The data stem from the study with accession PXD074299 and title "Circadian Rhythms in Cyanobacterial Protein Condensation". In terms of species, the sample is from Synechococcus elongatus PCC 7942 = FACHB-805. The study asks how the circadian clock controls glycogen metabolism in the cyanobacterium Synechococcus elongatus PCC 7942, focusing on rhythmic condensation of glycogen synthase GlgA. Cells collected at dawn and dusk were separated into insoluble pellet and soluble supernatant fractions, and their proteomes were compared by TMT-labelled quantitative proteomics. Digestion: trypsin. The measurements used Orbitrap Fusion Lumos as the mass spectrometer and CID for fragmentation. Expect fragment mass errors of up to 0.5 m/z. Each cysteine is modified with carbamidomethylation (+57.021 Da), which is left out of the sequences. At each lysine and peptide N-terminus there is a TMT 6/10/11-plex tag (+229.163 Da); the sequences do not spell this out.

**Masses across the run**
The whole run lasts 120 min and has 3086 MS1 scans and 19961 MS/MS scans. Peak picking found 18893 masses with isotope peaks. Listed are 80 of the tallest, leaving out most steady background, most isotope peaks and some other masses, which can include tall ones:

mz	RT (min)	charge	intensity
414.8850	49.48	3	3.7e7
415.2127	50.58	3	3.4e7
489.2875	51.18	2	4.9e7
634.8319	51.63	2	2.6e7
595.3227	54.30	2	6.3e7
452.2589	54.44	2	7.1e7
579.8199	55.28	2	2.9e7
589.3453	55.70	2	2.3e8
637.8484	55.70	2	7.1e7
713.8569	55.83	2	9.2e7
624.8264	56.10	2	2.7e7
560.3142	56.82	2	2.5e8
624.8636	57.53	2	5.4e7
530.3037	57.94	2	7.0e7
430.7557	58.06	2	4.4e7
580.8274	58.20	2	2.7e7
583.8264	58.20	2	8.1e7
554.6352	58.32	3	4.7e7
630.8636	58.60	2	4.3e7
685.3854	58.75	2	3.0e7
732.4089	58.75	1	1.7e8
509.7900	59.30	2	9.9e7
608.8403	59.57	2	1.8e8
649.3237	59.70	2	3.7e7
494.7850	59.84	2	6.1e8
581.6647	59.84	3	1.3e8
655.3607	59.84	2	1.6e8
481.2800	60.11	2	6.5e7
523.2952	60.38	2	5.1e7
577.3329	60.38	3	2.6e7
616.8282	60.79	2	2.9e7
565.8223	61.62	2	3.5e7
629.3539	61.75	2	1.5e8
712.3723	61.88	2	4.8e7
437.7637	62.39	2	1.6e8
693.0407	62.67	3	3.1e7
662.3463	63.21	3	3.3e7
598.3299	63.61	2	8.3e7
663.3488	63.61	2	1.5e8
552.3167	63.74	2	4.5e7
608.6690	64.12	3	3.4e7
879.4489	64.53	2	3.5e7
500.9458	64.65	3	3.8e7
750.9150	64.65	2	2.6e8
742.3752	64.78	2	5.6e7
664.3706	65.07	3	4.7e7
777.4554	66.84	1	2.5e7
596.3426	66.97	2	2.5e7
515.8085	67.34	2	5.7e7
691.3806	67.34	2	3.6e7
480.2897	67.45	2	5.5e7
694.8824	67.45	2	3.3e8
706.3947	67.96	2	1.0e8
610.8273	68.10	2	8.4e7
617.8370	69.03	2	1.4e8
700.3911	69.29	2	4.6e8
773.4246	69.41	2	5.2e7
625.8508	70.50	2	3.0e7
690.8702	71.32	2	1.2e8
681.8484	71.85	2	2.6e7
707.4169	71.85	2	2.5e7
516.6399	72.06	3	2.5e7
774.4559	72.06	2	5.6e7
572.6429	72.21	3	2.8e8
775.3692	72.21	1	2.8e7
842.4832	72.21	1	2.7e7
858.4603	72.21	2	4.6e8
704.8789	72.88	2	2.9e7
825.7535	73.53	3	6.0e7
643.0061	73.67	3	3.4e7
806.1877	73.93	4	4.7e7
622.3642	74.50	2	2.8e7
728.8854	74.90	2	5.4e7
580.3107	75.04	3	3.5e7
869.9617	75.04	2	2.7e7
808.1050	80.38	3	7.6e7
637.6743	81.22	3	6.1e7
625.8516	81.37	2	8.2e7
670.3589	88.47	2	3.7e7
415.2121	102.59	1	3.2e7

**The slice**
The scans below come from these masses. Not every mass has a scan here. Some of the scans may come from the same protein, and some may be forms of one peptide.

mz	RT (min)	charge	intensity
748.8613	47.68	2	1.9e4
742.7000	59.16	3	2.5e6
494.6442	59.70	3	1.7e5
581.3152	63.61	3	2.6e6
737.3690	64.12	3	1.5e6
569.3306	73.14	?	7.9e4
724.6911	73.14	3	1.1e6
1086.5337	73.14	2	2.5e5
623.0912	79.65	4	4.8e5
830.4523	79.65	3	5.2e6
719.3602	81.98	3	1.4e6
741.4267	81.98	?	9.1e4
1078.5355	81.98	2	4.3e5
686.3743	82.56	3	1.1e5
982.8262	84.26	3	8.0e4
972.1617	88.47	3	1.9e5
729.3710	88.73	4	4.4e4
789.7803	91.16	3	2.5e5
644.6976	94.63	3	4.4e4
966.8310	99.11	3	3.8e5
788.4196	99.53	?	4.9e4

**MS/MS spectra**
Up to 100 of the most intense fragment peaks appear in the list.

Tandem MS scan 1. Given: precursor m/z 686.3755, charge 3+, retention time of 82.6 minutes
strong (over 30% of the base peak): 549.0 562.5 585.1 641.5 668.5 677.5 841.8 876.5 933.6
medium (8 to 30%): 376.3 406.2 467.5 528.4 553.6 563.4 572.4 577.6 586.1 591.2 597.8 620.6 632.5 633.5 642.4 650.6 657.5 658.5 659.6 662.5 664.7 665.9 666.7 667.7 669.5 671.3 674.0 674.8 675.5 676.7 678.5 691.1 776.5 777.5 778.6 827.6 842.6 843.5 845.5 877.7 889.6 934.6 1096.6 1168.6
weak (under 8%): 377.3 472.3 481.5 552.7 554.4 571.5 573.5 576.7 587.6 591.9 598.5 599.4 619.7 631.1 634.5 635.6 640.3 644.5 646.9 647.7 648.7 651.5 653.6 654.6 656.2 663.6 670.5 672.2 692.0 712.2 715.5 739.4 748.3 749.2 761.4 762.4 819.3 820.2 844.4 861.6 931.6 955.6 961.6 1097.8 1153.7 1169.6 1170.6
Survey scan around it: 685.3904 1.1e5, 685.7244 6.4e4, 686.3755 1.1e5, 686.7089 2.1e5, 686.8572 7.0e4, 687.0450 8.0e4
Peak annotations: 376.3: y1, 377.3: y1 M+1, 467.5: b7^2+, 549.0: b8^2+, 562.5: y2, 563.4: y2 M+1, 577.6: b9^2+, 641.5: b10^2+, 662.5: b4, 663.6: b4 M+1, 677.5: y3, 678.5: y3 M+1, 691.1: b11^2+, 776.5: y4, 841.8: b13^2+, 876.5: b6, 877.7: b6 M+1, 933.6: b7, 934.6: b7 M+1, 961.6: y6, 1096.6: b8, 1097.8: b8 M+1, 1153.7: b9
Assignment: VYGIDVGYGQVDWK
Confidence: almost certain

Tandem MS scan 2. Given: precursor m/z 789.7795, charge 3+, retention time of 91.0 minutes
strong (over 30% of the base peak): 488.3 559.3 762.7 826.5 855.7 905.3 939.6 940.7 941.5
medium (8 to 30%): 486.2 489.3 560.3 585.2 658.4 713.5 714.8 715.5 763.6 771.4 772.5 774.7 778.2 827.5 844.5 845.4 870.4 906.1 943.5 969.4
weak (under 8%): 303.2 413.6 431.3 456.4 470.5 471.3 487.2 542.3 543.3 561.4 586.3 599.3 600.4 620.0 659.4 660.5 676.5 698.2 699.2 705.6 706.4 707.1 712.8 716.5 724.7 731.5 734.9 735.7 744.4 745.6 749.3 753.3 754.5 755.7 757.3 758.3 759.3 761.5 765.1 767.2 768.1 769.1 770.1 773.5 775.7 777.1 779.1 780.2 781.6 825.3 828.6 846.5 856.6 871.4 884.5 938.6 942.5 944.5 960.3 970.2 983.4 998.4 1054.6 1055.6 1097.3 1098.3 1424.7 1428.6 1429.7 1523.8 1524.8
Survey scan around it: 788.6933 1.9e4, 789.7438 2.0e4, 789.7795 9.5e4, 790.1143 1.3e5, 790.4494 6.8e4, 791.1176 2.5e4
Peak annotations: 303.2: y2, 431.3: y3, 456.4: b2, 488.3: y4, 489.3: y4 M+1, 559.3: y5, 560.3: y5 M+1, 620.0: b10^2+, 658.4: y6, 659.4: y6 M+1, 713.5: b5, 714.8: y13^2+, 762.7: b13^2+, 771.4: y14^2+, 826.5: b6, 827.5: b6 M+1, 844.5: y7, 845.4: y7 M+1, 855.7: b14^2+, 884.5: y16^2+, 905.3: b15^2+, 939.6: b7, 943.5: y8, 944.5: y8 M+1, 969.4: b17^2+, 1054.6: y9-H2O, 1424.7: b12, 1428.6: y13, 1429.7: y13 M+1
Assignment: IISGLILPDSGEVWVAGQQR
Confidence: almost certain

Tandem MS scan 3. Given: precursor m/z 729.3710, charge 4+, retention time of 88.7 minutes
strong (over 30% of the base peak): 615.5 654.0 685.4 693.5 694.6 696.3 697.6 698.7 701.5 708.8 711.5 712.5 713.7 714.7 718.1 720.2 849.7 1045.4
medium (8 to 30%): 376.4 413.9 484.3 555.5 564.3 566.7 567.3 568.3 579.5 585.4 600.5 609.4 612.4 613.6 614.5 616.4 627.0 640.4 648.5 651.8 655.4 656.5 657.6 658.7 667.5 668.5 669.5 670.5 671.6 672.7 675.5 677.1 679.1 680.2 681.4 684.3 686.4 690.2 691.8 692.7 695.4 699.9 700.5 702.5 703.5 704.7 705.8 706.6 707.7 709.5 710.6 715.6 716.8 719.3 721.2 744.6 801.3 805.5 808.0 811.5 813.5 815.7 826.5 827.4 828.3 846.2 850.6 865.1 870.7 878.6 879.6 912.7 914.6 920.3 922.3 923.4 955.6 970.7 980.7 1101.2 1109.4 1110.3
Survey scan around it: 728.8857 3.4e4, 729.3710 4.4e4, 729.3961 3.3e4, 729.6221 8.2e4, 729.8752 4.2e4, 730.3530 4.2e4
Peak annotations: 585.4: b3, 744.6: y12^2+, 811.5: y7, 826.5: b5, 827.4: b5 M+1, 849.7: y14^2+, 955.6: b6, 980.7: y16^2+, 1045.4: y17^2+
Assignment: LNQLQEDM(+15.99)PLVYDWLQHAQATR
Confidence: almost certain

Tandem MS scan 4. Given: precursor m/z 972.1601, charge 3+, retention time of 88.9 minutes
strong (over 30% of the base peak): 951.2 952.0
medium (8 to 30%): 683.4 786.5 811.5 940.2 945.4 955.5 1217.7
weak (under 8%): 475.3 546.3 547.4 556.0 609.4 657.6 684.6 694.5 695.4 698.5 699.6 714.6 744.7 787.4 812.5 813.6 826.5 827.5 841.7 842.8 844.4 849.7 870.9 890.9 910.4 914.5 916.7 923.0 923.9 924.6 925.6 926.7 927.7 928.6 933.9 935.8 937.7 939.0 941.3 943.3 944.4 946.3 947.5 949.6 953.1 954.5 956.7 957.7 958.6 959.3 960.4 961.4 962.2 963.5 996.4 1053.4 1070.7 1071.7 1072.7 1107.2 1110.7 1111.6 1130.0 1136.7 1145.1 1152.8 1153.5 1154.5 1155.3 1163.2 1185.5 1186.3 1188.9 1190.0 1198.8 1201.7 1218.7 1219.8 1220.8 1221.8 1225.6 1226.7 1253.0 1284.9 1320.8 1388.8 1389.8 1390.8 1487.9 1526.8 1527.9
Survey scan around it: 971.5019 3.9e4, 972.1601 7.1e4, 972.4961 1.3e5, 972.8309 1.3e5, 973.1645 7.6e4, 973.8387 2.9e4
Same neutral mass as scan 3, in a different charge state and at about the same time. Shared peaks include scan 3's b5, b6 and y7.
Peak annotations: 475.3: y4, 546.3: y5, 547.4: y5 M+1, 683.4: y6, 684.6: y6 M+1, 698.5: b4, 811.5: y7, 812.5: y7 M+1, 826.5: b5, 827.5: b5 M+1, 923.0: y15^2+, 924.6: y8, 925.6: y8 M+1, 955.5: b6, 956.7: b6 M+1, 1070.7: b7, 1110.7: y9, 1111.6: y9 M+1, 1217.7: b8, 1218.7: b8 M+1, 1225.6: y10, 1226.7: y10 M+1, 1388.8: y11, 1389.8: y11 M+1, 1487.9: y12, 1526.8: b11, 1527.9: b11 M+1
Assignment: LNQLQEDM(+15.99)PLVYDWLQHAQATR
Confidence: almost certain

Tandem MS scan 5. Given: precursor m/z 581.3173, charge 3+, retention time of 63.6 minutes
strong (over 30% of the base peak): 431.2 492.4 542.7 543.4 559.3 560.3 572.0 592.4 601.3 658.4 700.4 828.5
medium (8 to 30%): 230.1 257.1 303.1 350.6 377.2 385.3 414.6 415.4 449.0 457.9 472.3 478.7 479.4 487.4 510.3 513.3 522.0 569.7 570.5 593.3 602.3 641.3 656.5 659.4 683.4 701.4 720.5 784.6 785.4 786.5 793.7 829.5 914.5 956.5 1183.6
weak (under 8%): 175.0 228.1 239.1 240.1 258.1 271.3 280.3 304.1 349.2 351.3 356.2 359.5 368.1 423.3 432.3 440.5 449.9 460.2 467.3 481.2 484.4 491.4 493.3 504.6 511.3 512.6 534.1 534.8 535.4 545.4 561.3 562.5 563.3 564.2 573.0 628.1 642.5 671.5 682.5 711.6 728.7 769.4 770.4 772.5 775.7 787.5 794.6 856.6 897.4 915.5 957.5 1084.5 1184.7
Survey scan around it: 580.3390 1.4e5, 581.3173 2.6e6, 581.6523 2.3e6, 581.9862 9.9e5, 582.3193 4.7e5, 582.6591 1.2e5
Peak annotations: 175.0: y1, 303.1: y2, 431.2: y3, 432.3: y3 M+1, 457.9: y7^2+, 472.3: b2, 478.7: b6^2+, 522.0: y8^2+, 542.7: b7^2+, 559.3: y4, 560.3: y4 M+1, 592.4: b8^2+, 601.3: b3, 602.3: b3 M+1, 641.3: y5-NH3, 656.5: b9^2+, 658.4: y5, 659.4: y5 M+1, 682.5: b4-H2O, 700.4: b4 or y11^2+, 720.5: b10^2+, 769.4: y6-NH3, 770.4: y6-NH3 M+1, 784.6: b11^2+, 786.5: y6, 787.5: y6 M+1, 828.5: b5, 829.5: b5 M+1, 914.5: y7, 915.5: y7 M+1, 956.5: b6, 957.5: b6 M+1, 1084.5: b7, 1183.6: b8, 1184.7: b8 M+1
Assignment: LEEVQQQVQQQR
Confidence: almost certain

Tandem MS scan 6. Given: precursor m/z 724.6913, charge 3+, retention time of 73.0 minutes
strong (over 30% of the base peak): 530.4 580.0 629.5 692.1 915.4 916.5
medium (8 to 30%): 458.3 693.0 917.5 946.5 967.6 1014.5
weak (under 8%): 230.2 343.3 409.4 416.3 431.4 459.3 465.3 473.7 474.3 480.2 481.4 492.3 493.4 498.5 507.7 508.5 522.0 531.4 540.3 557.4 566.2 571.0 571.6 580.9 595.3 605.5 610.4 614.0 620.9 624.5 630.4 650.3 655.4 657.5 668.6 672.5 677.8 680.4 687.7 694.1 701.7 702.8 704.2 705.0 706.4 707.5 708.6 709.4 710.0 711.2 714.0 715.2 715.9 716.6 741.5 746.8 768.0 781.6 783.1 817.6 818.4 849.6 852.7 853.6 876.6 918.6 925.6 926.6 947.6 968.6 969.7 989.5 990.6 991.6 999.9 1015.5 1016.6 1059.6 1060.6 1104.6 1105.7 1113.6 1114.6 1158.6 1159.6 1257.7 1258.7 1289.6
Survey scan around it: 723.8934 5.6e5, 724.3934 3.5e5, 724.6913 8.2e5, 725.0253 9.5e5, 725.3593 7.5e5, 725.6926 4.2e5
Peak annotations: 458.3: y7^2+, 507.7: y8^2+, 530.4: b8^2+, 580.0: b9^2+, 614.0: y10^2+, 629.5: b10^2+, 655.4: y5, 818.4: y6, 915.4: y7, 916.5: y7 M+1, 946.5: b7, 947.6: b7 M+1, 1014.5: y8, 1015.5: y8 M+1, 1059.6: b8, 1060.6: b8 M+1, 1113.6: y9, 1114.6: y9 M+1, 1158.6: b9, 1159.6: b9 M+1, 1257.7: b10, 1258.7: b10 M+1
Assignment: SNSNNAEIVVPYDM(+15.99)FAR
Confidence: almost certain

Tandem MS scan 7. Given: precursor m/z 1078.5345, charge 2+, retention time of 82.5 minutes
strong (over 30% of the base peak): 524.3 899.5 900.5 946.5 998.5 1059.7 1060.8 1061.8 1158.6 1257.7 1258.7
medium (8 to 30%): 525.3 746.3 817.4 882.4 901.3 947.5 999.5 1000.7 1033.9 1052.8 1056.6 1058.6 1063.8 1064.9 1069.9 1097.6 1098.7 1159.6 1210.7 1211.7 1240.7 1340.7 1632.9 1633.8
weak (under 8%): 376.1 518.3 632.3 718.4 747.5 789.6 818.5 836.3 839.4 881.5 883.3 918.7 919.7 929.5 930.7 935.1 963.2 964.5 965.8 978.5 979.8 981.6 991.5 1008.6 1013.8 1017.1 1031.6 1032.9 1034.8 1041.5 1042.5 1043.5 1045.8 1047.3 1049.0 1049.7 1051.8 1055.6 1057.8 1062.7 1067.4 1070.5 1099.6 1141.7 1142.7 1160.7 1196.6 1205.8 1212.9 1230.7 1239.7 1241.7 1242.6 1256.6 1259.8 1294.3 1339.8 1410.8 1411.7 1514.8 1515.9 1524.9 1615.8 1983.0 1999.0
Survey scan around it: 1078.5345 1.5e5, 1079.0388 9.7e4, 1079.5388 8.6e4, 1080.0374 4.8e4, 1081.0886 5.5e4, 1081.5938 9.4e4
Compared with scan 6, the neutral mass is about 16.00 Da lighter. Recurring here: scan 6's b7, b8, b9 and b10. Moved by the same mass: that scan's y7 to 899.5, y8 to 998.5, y9 to 1097.6.
Peak annotations: 518.3: b3, 524.3: y4, 525.3: y4 M+1, 632.3: b4, 718.4: a5, 746.3: b5, 747.5: b5 M+1, 789.6: a6, 817.4: b6, 818.5: b6 M+1, 881.5: y7-H2O, 882.4: y7-NH3, 883.3: y7-NH3 M+1, 899.5: y7, 900.5: y7 M+1, 929.5: b7-NH3, 930.7: b7-NH3 M+1, 946.5: b7, 947.5: b7 M+1, 981.6: y8-NH3, 998.5: y8, 999.5: y8 M+1, 1031.6: a8, 1041.5: b8-H2O, 1042.5: b8-NH3, 1043.5: b8-NH3 M+1, 1059.7: b8, 1060.8: b8 M+1, 1097.6: y9, 1098.7: y9 M+1, 1141.7: b9-NH3, 1142.7: b9-NH3 M+1, 1158.6: b9, 1159.6: b9 M+1, 1210.7: y10, 1211.7: y10 M+1, 1239.7: b10-H2O, 1240.7: b10-NH3, 1241.7: b10-NH3 M+1, 1257.7: b10, 1258.7: b10 M+1, 1339.8: y11, 1410.8: y12, 1411.7: y12 M+1, 1524.9: y13, 1615.8: b13-NH3, 1632.9: b13, 1633.8: b13 M+1
Assignment: SNSNNAEIVVPYDMFAR
Confidence: almost certain

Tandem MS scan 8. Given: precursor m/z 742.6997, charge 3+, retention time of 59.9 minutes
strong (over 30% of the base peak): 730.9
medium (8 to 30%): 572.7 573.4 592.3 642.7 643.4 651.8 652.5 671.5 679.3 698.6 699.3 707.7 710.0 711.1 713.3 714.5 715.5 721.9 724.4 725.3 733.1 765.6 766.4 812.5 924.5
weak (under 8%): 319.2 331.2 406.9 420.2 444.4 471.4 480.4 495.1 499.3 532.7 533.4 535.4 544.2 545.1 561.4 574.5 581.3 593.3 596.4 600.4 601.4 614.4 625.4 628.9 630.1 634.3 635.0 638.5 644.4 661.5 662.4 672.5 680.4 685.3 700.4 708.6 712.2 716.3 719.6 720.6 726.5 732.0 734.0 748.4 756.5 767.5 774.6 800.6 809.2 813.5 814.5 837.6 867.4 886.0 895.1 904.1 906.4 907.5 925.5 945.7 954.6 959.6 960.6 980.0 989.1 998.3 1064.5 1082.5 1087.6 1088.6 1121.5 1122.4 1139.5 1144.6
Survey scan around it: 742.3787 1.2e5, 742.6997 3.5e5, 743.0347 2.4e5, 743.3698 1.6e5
Peak annotations: 319.2: y3, 331.2: b1, 420.2: y4, 499.3: b3, 592.3: y6, 593.3: y6 M+1, 600.4: b4, 634.3: y14^2+, 651.8: b11^2+, 671.5: b12-H2O^2+, 679.3: y7, 707.7: y15^2+, 713.3: b5, 721.9: b13-H2O^2+, 730.9: b13^2+, 765.6: b14-H2O^2+, 766.4: y8, 767.5: y8 M+1, 812.5: b6, 813.5: b6 M+1, 867.4: y9, 924.5: y10, 925.5: y10 M+1, 959.6: b7, 960.6: b7 M+1, 1082.5: y12, 1087.6: b8, 1088.6: b8 M+1, 1139.5: y13, 1144.6: b9
Assignment: TPATIVM(+15.99)QGGTGTSSGDTSGR
Confidence: almost certain

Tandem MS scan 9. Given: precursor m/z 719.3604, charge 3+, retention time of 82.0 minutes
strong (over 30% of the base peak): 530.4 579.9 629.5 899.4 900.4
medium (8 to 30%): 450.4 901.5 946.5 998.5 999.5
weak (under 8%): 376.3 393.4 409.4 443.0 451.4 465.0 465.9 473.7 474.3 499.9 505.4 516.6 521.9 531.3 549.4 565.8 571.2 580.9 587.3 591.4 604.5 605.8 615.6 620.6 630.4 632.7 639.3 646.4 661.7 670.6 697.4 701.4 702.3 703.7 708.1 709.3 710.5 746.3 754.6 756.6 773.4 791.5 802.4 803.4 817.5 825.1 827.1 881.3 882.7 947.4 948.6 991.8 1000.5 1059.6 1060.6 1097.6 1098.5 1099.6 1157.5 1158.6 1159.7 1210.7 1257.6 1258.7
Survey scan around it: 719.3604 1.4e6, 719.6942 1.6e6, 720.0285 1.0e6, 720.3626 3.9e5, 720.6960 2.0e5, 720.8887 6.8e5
The same neutral mass as scan 7, at another charge. Recurring here: that scan's b6, b7, b8, b9, b10, y7, y8 and y9.
Peak annotations: 450.4: y7^2+, 499.9: y8^2+, 530.4: b8^2+, 579.9: b9^2+, 629.5: b10^2+, 802.4: y6, 817.5: b6, 899.4: y7, 900.4: y7 M+1, 946.5: b7, 947.4: b7 M+1, 998.5: y8, 999.5: y8 M+1, 1059.6: b8, 1060.6: b8 M+1, 1097.6: y9, 1098.5: y9 M+1, 1158.6: b9, 1159.7: b9 M+1, 1257.6: b10, 1258.7: b10 M+1
Assignment: SNSNNAEIVVPYDMFAR
Confidence: almost certain

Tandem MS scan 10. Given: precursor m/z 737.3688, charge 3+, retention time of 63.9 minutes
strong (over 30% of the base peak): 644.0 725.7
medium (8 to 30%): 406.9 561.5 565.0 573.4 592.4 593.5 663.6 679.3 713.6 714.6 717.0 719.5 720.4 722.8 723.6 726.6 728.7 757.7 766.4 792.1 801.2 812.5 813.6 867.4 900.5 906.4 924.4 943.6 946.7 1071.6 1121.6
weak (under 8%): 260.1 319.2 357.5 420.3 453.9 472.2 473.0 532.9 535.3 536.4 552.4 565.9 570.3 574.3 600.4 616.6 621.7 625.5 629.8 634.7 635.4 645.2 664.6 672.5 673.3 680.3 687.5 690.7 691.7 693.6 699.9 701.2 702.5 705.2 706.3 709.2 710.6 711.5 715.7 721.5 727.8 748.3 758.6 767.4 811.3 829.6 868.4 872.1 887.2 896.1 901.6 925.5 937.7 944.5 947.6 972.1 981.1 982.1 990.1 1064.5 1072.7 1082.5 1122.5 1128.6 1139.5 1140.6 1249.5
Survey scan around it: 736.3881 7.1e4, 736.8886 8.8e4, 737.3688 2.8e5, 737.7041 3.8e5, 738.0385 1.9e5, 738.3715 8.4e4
Compared with scan 8, the neutral mass is about 15.99 Da lighter. Recurring here: scan 8's y4, y6, y7, y8, y9, y10, y12 and y13. Moved by the same mass, divided by the ion's charge: that scan's b7 to 943.6, b8 to 1071.6, b9 to 1128.6, b11^2+ to 644.0, y15^2+ to 699.9.
Peak annotations: 319.2: y3, 406.9: b6^2+, 420.3: y4, 535.3: y5, 561.5: y13-H2O^2+, 565.0: b9^2+, 570.3: y13^2+, 592.4: y6, 600.4: b4, 644.0: b11^2+, 663.6: b12-H2O^2+, 679.3: y7, 680.3: y7 M+1, 699.9: y15^2+, 748.3: y8-H2O, 757.7: b14-H2O^2+, 766.4: y8, 767.4: y8 M+1, 801.2: b15-H2O^2+, 812.5: b6, 813.6: b6 M+1, 867.4: y9, 868.4: y9 M+1, 906.4: y10-H2O, 924.4: y10, 925.5: y10 M+1, 943.6: b7, 944.5: b7 M+1, 946.7: b18^2+, 1071.6: b8, 1072.7: b8 M+1, 1082.5: y12, 1121.6: y13-H2O, 1128.6: b9, 1139.5: y13, 1140.6: y13 M+1
Assignment: TPATIVMQGGTGTSSGDTSGR
Confidence: almost certain

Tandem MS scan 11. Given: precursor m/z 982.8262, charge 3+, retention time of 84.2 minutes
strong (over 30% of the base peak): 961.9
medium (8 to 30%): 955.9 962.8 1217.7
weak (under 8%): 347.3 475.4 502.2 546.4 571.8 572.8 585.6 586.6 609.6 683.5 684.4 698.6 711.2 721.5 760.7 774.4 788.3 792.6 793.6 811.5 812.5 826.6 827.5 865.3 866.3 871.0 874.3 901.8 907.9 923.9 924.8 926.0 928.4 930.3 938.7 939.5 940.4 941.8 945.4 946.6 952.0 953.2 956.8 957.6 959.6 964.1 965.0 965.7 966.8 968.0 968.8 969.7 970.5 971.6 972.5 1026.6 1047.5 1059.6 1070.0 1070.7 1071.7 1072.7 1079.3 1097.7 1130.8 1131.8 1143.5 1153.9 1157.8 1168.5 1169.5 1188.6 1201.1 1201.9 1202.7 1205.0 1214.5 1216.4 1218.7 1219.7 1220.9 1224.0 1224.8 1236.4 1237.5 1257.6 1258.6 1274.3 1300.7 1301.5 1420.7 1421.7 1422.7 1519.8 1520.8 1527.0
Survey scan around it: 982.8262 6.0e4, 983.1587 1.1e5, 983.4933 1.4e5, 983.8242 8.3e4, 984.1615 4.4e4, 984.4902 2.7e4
Relative to scan 4, the neutral mass is about 32.00 Da heavier. Shared peaks include that scan's b5, b7, b8, b11, y4, y5, y6 and y7. Shifted by that mass: that scan's y10 to 1257.6, y11 to 1420.7, y12 to 1519.8.
Peak annotations: 347.3: y3, 475.4: y4, 546.4: y5, 585.6: b3, 683.5: y6, 684.4: y6 M+1, 698.6: b4, 811.5: y7, 812.5: y7 M+1, 826.6: b5, 827.5: b5 M+1, 1070.7: b7, 1217.7: b8, 1218.7: b8 M+1, 1257.6: y10, 1258.6: y10 M+1, 1420.7: y11, 1421.7: y11 M+1, 1519.8: y12, 1520.8: y12 M+1, 1527.0: b11
Assignment: LNQLQEDM(+15.99)PLVYDW(+31.99)LQHAQATR
Confidence: highly likely

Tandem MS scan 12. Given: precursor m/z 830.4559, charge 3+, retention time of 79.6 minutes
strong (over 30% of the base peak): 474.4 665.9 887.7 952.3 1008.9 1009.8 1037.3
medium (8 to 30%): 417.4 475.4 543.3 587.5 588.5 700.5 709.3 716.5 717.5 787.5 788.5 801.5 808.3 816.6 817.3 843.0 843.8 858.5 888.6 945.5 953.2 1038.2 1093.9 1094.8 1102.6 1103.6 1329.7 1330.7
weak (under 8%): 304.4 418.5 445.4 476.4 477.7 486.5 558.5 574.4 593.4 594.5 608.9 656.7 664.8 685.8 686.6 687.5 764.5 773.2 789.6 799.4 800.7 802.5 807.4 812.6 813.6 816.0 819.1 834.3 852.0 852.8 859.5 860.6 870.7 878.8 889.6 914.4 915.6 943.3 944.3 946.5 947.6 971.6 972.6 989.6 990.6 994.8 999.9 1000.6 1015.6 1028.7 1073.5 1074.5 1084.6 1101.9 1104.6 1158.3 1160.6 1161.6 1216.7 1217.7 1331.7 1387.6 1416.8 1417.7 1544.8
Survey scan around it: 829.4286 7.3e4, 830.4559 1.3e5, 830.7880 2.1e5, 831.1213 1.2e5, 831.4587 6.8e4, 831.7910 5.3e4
Peak annotations: 304.4: y2, 417.4: y3, 418.5: y3 M+1, 445.4: b3, 474.4: y4, 475.4: y4 M+1, 558.5: b4, 587.5: y5, 588.5: y5 M+1, 665.9: b11^2+, 686.6: b5, 709.3: b12^2+, 716.5: y6, 717.5: y6 M+1, 773.2: b13^2+, 787.5: y7 or b6, 801.5: y15^2+, 816.6: b14^2+, 843.0: b15-H2O^2+ or y16-H2O^2+, 858.5: y8, 859.5: y8 M+1, 887.7: b16^2+, 945.5: y9, 946.5: y9 M+1, 952.3: b17^2+, 971.6: b8-H2O, 989.6: b8, 990.6: b8 M+1, 1008.9: b18^2+, 1037.3: b19^2+, 1073.5: y10, 1074.5: y10 M+1, 1093.9: b20^2+, 1102.6: b9, 1103.6: b9 M+1, 1158.3: b21^2+, 1160.6: y11, 1161.6: y11 M+1, 1216.7: b10, 1217.7: b10 M+1, 1329.7: b11, 1330.7: b11 M+1, 1387.6: y13, 1416.8: b12, 1417.7: b12 M+1, 1544.8: b13
Assignment: AGSLQTTTINLSQSAAEIGIER
Confidence: almost certain

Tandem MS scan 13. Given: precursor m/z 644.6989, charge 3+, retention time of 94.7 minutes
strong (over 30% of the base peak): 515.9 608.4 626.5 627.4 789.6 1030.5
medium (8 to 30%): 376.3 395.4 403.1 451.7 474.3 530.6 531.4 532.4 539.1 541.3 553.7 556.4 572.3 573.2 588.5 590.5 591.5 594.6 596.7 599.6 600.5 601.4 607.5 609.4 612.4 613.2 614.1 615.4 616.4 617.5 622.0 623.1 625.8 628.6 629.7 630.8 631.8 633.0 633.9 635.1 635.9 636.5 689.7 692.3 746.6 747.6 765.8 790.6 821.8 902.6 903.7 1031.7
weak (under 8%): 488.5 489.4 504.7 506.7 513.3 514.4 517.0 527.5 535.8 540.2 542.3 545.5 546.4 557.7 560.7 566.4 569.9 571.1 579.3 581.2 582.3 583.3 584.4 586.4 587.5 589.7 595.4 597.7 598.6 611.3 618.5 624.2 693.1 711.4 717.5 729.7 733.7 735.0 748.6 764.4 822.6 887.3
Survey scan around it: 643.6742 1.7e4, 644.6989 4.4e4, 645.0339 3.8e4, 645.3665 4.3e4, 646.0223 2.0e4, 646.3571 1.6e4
Peak annotations: 403.1: y3 or y7^2+, 474.3: y4, 515.9: y9^2+, 531.4: y5, 532.4: y5 M+1, 572.3: y10^2+, 608.4: b9^2+ or b4-H2O, 626.5: b4, 717.5: y6, 789.6: b5, 790.6: b5 M+1, 902.6: b6, 903.7: b6 M+1, 1030.5: y9, 1031.7: y9 M+1
Assignment: VALIYLPESWGAIDR
Confidence: almost certain

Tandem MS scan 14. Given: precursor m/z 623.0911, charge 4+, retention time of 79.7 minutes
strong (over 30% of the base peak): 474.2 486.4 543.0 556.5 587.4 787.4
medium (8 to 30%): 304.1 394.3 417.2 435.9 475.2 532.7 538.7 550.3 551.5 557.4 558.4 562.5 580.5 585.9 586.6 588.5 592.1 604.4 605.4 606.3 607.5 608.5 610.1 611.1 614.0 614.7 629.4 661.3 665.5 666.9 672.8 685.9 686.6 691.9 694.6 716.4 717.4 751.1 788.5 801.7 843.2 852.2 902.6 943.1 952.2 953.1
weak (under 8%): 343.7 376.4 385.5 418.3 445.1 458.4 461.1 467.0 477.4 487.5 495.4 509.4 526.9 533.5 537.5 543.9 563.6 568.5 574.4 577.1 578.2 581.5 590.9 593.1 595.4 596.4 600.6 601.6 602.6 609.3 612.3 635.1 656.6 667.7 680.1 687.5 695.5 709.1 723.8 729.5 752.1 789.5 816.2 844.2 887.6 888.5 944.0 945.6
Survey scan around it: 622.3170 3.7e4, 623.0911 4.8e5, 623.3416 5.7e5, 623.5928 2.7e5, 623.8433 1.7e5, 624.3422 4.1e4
Same neutral mass as scan 12, in a different charge state and at about the same time. Recurring here: scan 12's b17^2+, y2, y3, y4, y5, y6, y9 and y15^2+.
Peak annotations: 304.1: y2, 394.3: y7^2+ or b6^2+, 417.2: y3, 418.3: y3 M+1, 474.2: y4, 475.2: y4 M+1, 558.4: b4, 587.4: y5, 665.5: b11^2+, 694.6: y13^2+, 716.4: y6, 717.4: y6 M+1, 751.1: y14^2+, 787.4: y7 or b6, 801.7: y15^2+, 852.2: y16^2+ or b15^2+, 902.6: y17^2+, 943.1: b17-H2O^2+, 945.6: y9, 952.2: b17^2+
Assignment: AGSLQTTTINLSQSAAEIGIER
Confidence: almost certain

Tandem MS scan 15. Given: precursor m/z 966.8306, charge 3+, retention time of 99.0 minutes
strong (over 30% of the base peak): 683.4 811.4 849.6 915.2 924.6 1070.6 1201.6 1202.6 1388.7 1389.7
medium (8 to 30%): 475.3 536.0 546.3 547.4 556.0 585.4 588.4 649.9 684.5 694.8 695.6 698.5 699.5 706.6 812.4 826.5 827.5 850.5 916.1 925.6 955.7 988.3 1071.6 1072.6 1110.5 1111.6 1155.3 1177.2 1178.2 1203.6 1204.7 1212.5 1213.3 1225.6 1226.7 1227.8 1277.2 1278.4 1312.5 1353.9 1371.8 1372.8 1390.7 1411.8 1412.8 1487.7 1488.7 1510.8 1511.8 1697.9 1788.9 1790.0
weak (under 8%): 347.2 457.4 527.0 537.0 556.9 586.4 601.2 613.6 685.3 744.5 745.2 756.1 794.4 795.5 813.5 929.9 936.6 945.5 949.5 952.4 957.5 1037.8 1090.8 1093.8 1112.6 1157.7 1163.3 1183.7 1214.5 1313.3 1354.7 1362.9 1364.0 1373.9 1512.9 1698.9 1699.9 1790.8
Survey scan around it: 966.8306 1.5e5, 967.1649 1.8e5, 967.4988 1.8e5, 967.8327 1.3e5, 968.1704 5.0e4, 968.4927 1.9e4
Relative to scan 3, the neutral mass is about 15.98 Da lighter. Shared peaks include scan 3's b3, b5, y7, y12^2+ and y14^2+.
Peak annotations: 347.2: y3, 457.4: b2, 475.3: y4, 536.0: b7^2+, 546.3: y5, 547.4: y5 M+1, 556.0: y9^2+, 585.4: b3, 586.4: b3 M+1, 649.9: b9^2+, 683.4: y6, 684.5: y6 M+1, 694.8: y11^2+, 698.5: b4, 699.5: b4 M+1, 706.6: b10^2+, 744.5: y12^2+, 756.1: b11^2+, 794.4: y7-NH3, 811.4: y7, 812.4: y7 M+1, 826.5: b5, 827.5: b5 M+1, 849.6: y14^2+, 915.2: y15^2+, 924.6: y8, 925.6: y8 M+1, 988.3: b14^2+, 1070.6: b7, 1071.6: b7 M+1, 1110.5: y9, 1111.6: y9 M+1, 1157.7: y19^2+, 1177.2: b17^2+, 1183.7: b8-H2O, 1201.6: b8, 1202.6: b8 M+1, 1212.5: b18^2+ or y20-H2O^2+, 1225.6: y10, 1226.7: y10 M+1, 1312.5: b20^2+, 1353.9: b21-H2O^2+, 1362.9: b21^2+, 1388.7: y11, 1389.7: y11 M+1, 1411.8: b10, 1412.8: b10 M+1, 1487.7: y12, 1510.8: b11, 1511.8: b11 M+1, 1697.9: y14, 1698.9: y14 M+1, 1788.9: b13, 1790.0: b13 M+1
Assignment: LNQLQEDMPLVYDWLQHAQATR
Confidence: almost certain

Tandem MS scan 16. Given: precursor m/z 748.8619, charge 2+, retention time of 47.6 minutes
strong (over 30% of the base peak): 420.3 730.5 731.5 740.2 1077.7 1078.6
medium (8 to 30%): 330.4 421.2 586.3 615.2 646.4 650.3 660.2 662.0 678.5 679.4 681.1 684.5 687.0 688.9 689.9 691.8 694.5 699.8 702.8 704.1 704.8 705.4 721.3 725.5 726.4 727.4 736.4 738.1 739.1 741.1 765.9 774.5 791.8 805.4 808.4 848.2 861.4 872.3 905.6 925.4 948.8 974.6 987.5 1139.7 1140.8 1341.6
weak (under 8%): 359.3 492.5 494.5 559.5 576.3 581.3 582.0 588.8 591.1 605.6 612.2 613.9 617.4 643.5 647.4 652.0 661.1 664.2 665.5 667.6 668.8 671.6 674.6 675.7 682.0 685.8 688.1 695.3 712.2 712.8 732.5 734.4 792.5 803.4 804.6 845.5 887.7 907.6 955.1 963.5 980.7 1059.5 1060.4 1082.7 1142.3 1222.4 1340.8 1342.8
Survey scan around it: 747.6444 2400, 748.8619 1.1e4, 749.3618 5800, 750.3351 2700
Peak annotations: 330.4: a1, 420.3: y4, 421.2: y4 M+1, 679.4: y7, 740.2: prec-H2O^2+, 905.6: b8, 907.6: y10-NH3, 1059.5: b10-H2O, 1060.4: b10-H2O M+1, 1077.7: b10, 1082.7: y12, 1139.7: y13, 1140.8: y13 M+1
Assignment: QGGTGTSSGDTSGR
Confidence: about even

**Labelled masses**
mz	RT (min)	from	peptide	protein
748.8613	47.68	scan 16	QGGTGTSSGDTSGR (only a guess)	Uncharacterized protein (Q31KA6), if the peptide is right
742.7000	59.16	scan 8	TPATIVM(+15.99)QGGTGTSSGDTSGR	Uncharacterized protein (Q31KA6)
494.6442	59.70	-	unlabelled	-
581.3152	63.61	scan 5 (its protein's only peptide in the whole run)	LEEVQQQVQQQR	Uncharacterized protein (Q31KC0) (rests on one peptide)
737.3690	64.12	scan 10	TPATIVMQGGTGTSSGDTSGR	Uncharacterized protein (Q31KA6)
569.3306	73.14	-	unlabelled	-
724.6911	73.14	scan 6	SNSNNAEIVVPYDM(+15.99)FAR	Uncharacterized protein (Q31KA6)
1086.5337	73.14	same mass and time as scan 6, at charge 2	SNSNNAEIVVPYDM(+15.99)FAR	Uncharacterized protein (Q31KA6)
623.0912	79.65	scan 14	AGSLQTTTINLSQSAAEIGIER	Uncharacterized protein (Q31KA6)
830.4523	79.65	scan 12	AGSLQTTTINLSQSAAEIGIER	Uncharacterized protein (Q31KA6)
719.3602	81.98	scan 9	SNSNNAEIVVPYDMFAR	Uncharacterized protein (Q31KA6)
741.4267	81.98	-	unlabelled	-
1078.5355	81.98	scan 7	SNSNNAEIVVPYDMFAR	Uncharacterized protein (Q31KA6)
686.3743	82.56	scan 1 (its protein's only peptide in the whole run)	VYGIDVGYGQVDWK	Hemolysin A (Q31RG8) (rests on one peptide)
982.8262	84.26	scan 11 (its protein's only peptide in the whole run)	LNQLQEDM(+15.99)PLVYDW(+31.99)LQHAQATR	ccaA (rests on one peptide)
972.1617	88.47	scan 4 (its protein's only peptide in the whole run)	LNQLQEDM(+15.99)PLVYDWLQHAQATR	ccaA (rests on one peptide)
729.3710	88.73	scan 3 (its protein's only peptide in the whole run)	LNQLQEDM(+15.99)PLVYDWLQHAQATR	ccaA (rests on one peptide)
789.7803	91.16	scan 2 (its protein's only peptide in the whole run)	IISGLILPDSGEVWVAGQQR	ATPase (Q31RD7) (rests on one peptide)
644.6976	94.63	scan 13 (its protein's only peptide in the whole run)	VALIYLPESWGAIDR	Pyridine nucleotide-disulphide oxidoreductase dimerisation domain-containing protein (Q31PU4) (rests on one peptide)
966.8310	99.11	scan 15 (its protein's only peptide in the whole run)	LNQLQEDMPLVYDWLQHAQATR	ccaA (rests on one peptide)
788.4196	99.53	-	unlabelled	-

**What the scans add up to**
- Scans 6, 7, 8, 9, 10, 12 and 14: 3 peptides of Uncharacterized protein (Synpcc7942_2483, Q31KA6). These scans cover residues 55-76, 171-191 and 449-465 of its 494 residues. Scan 16 may belong here too.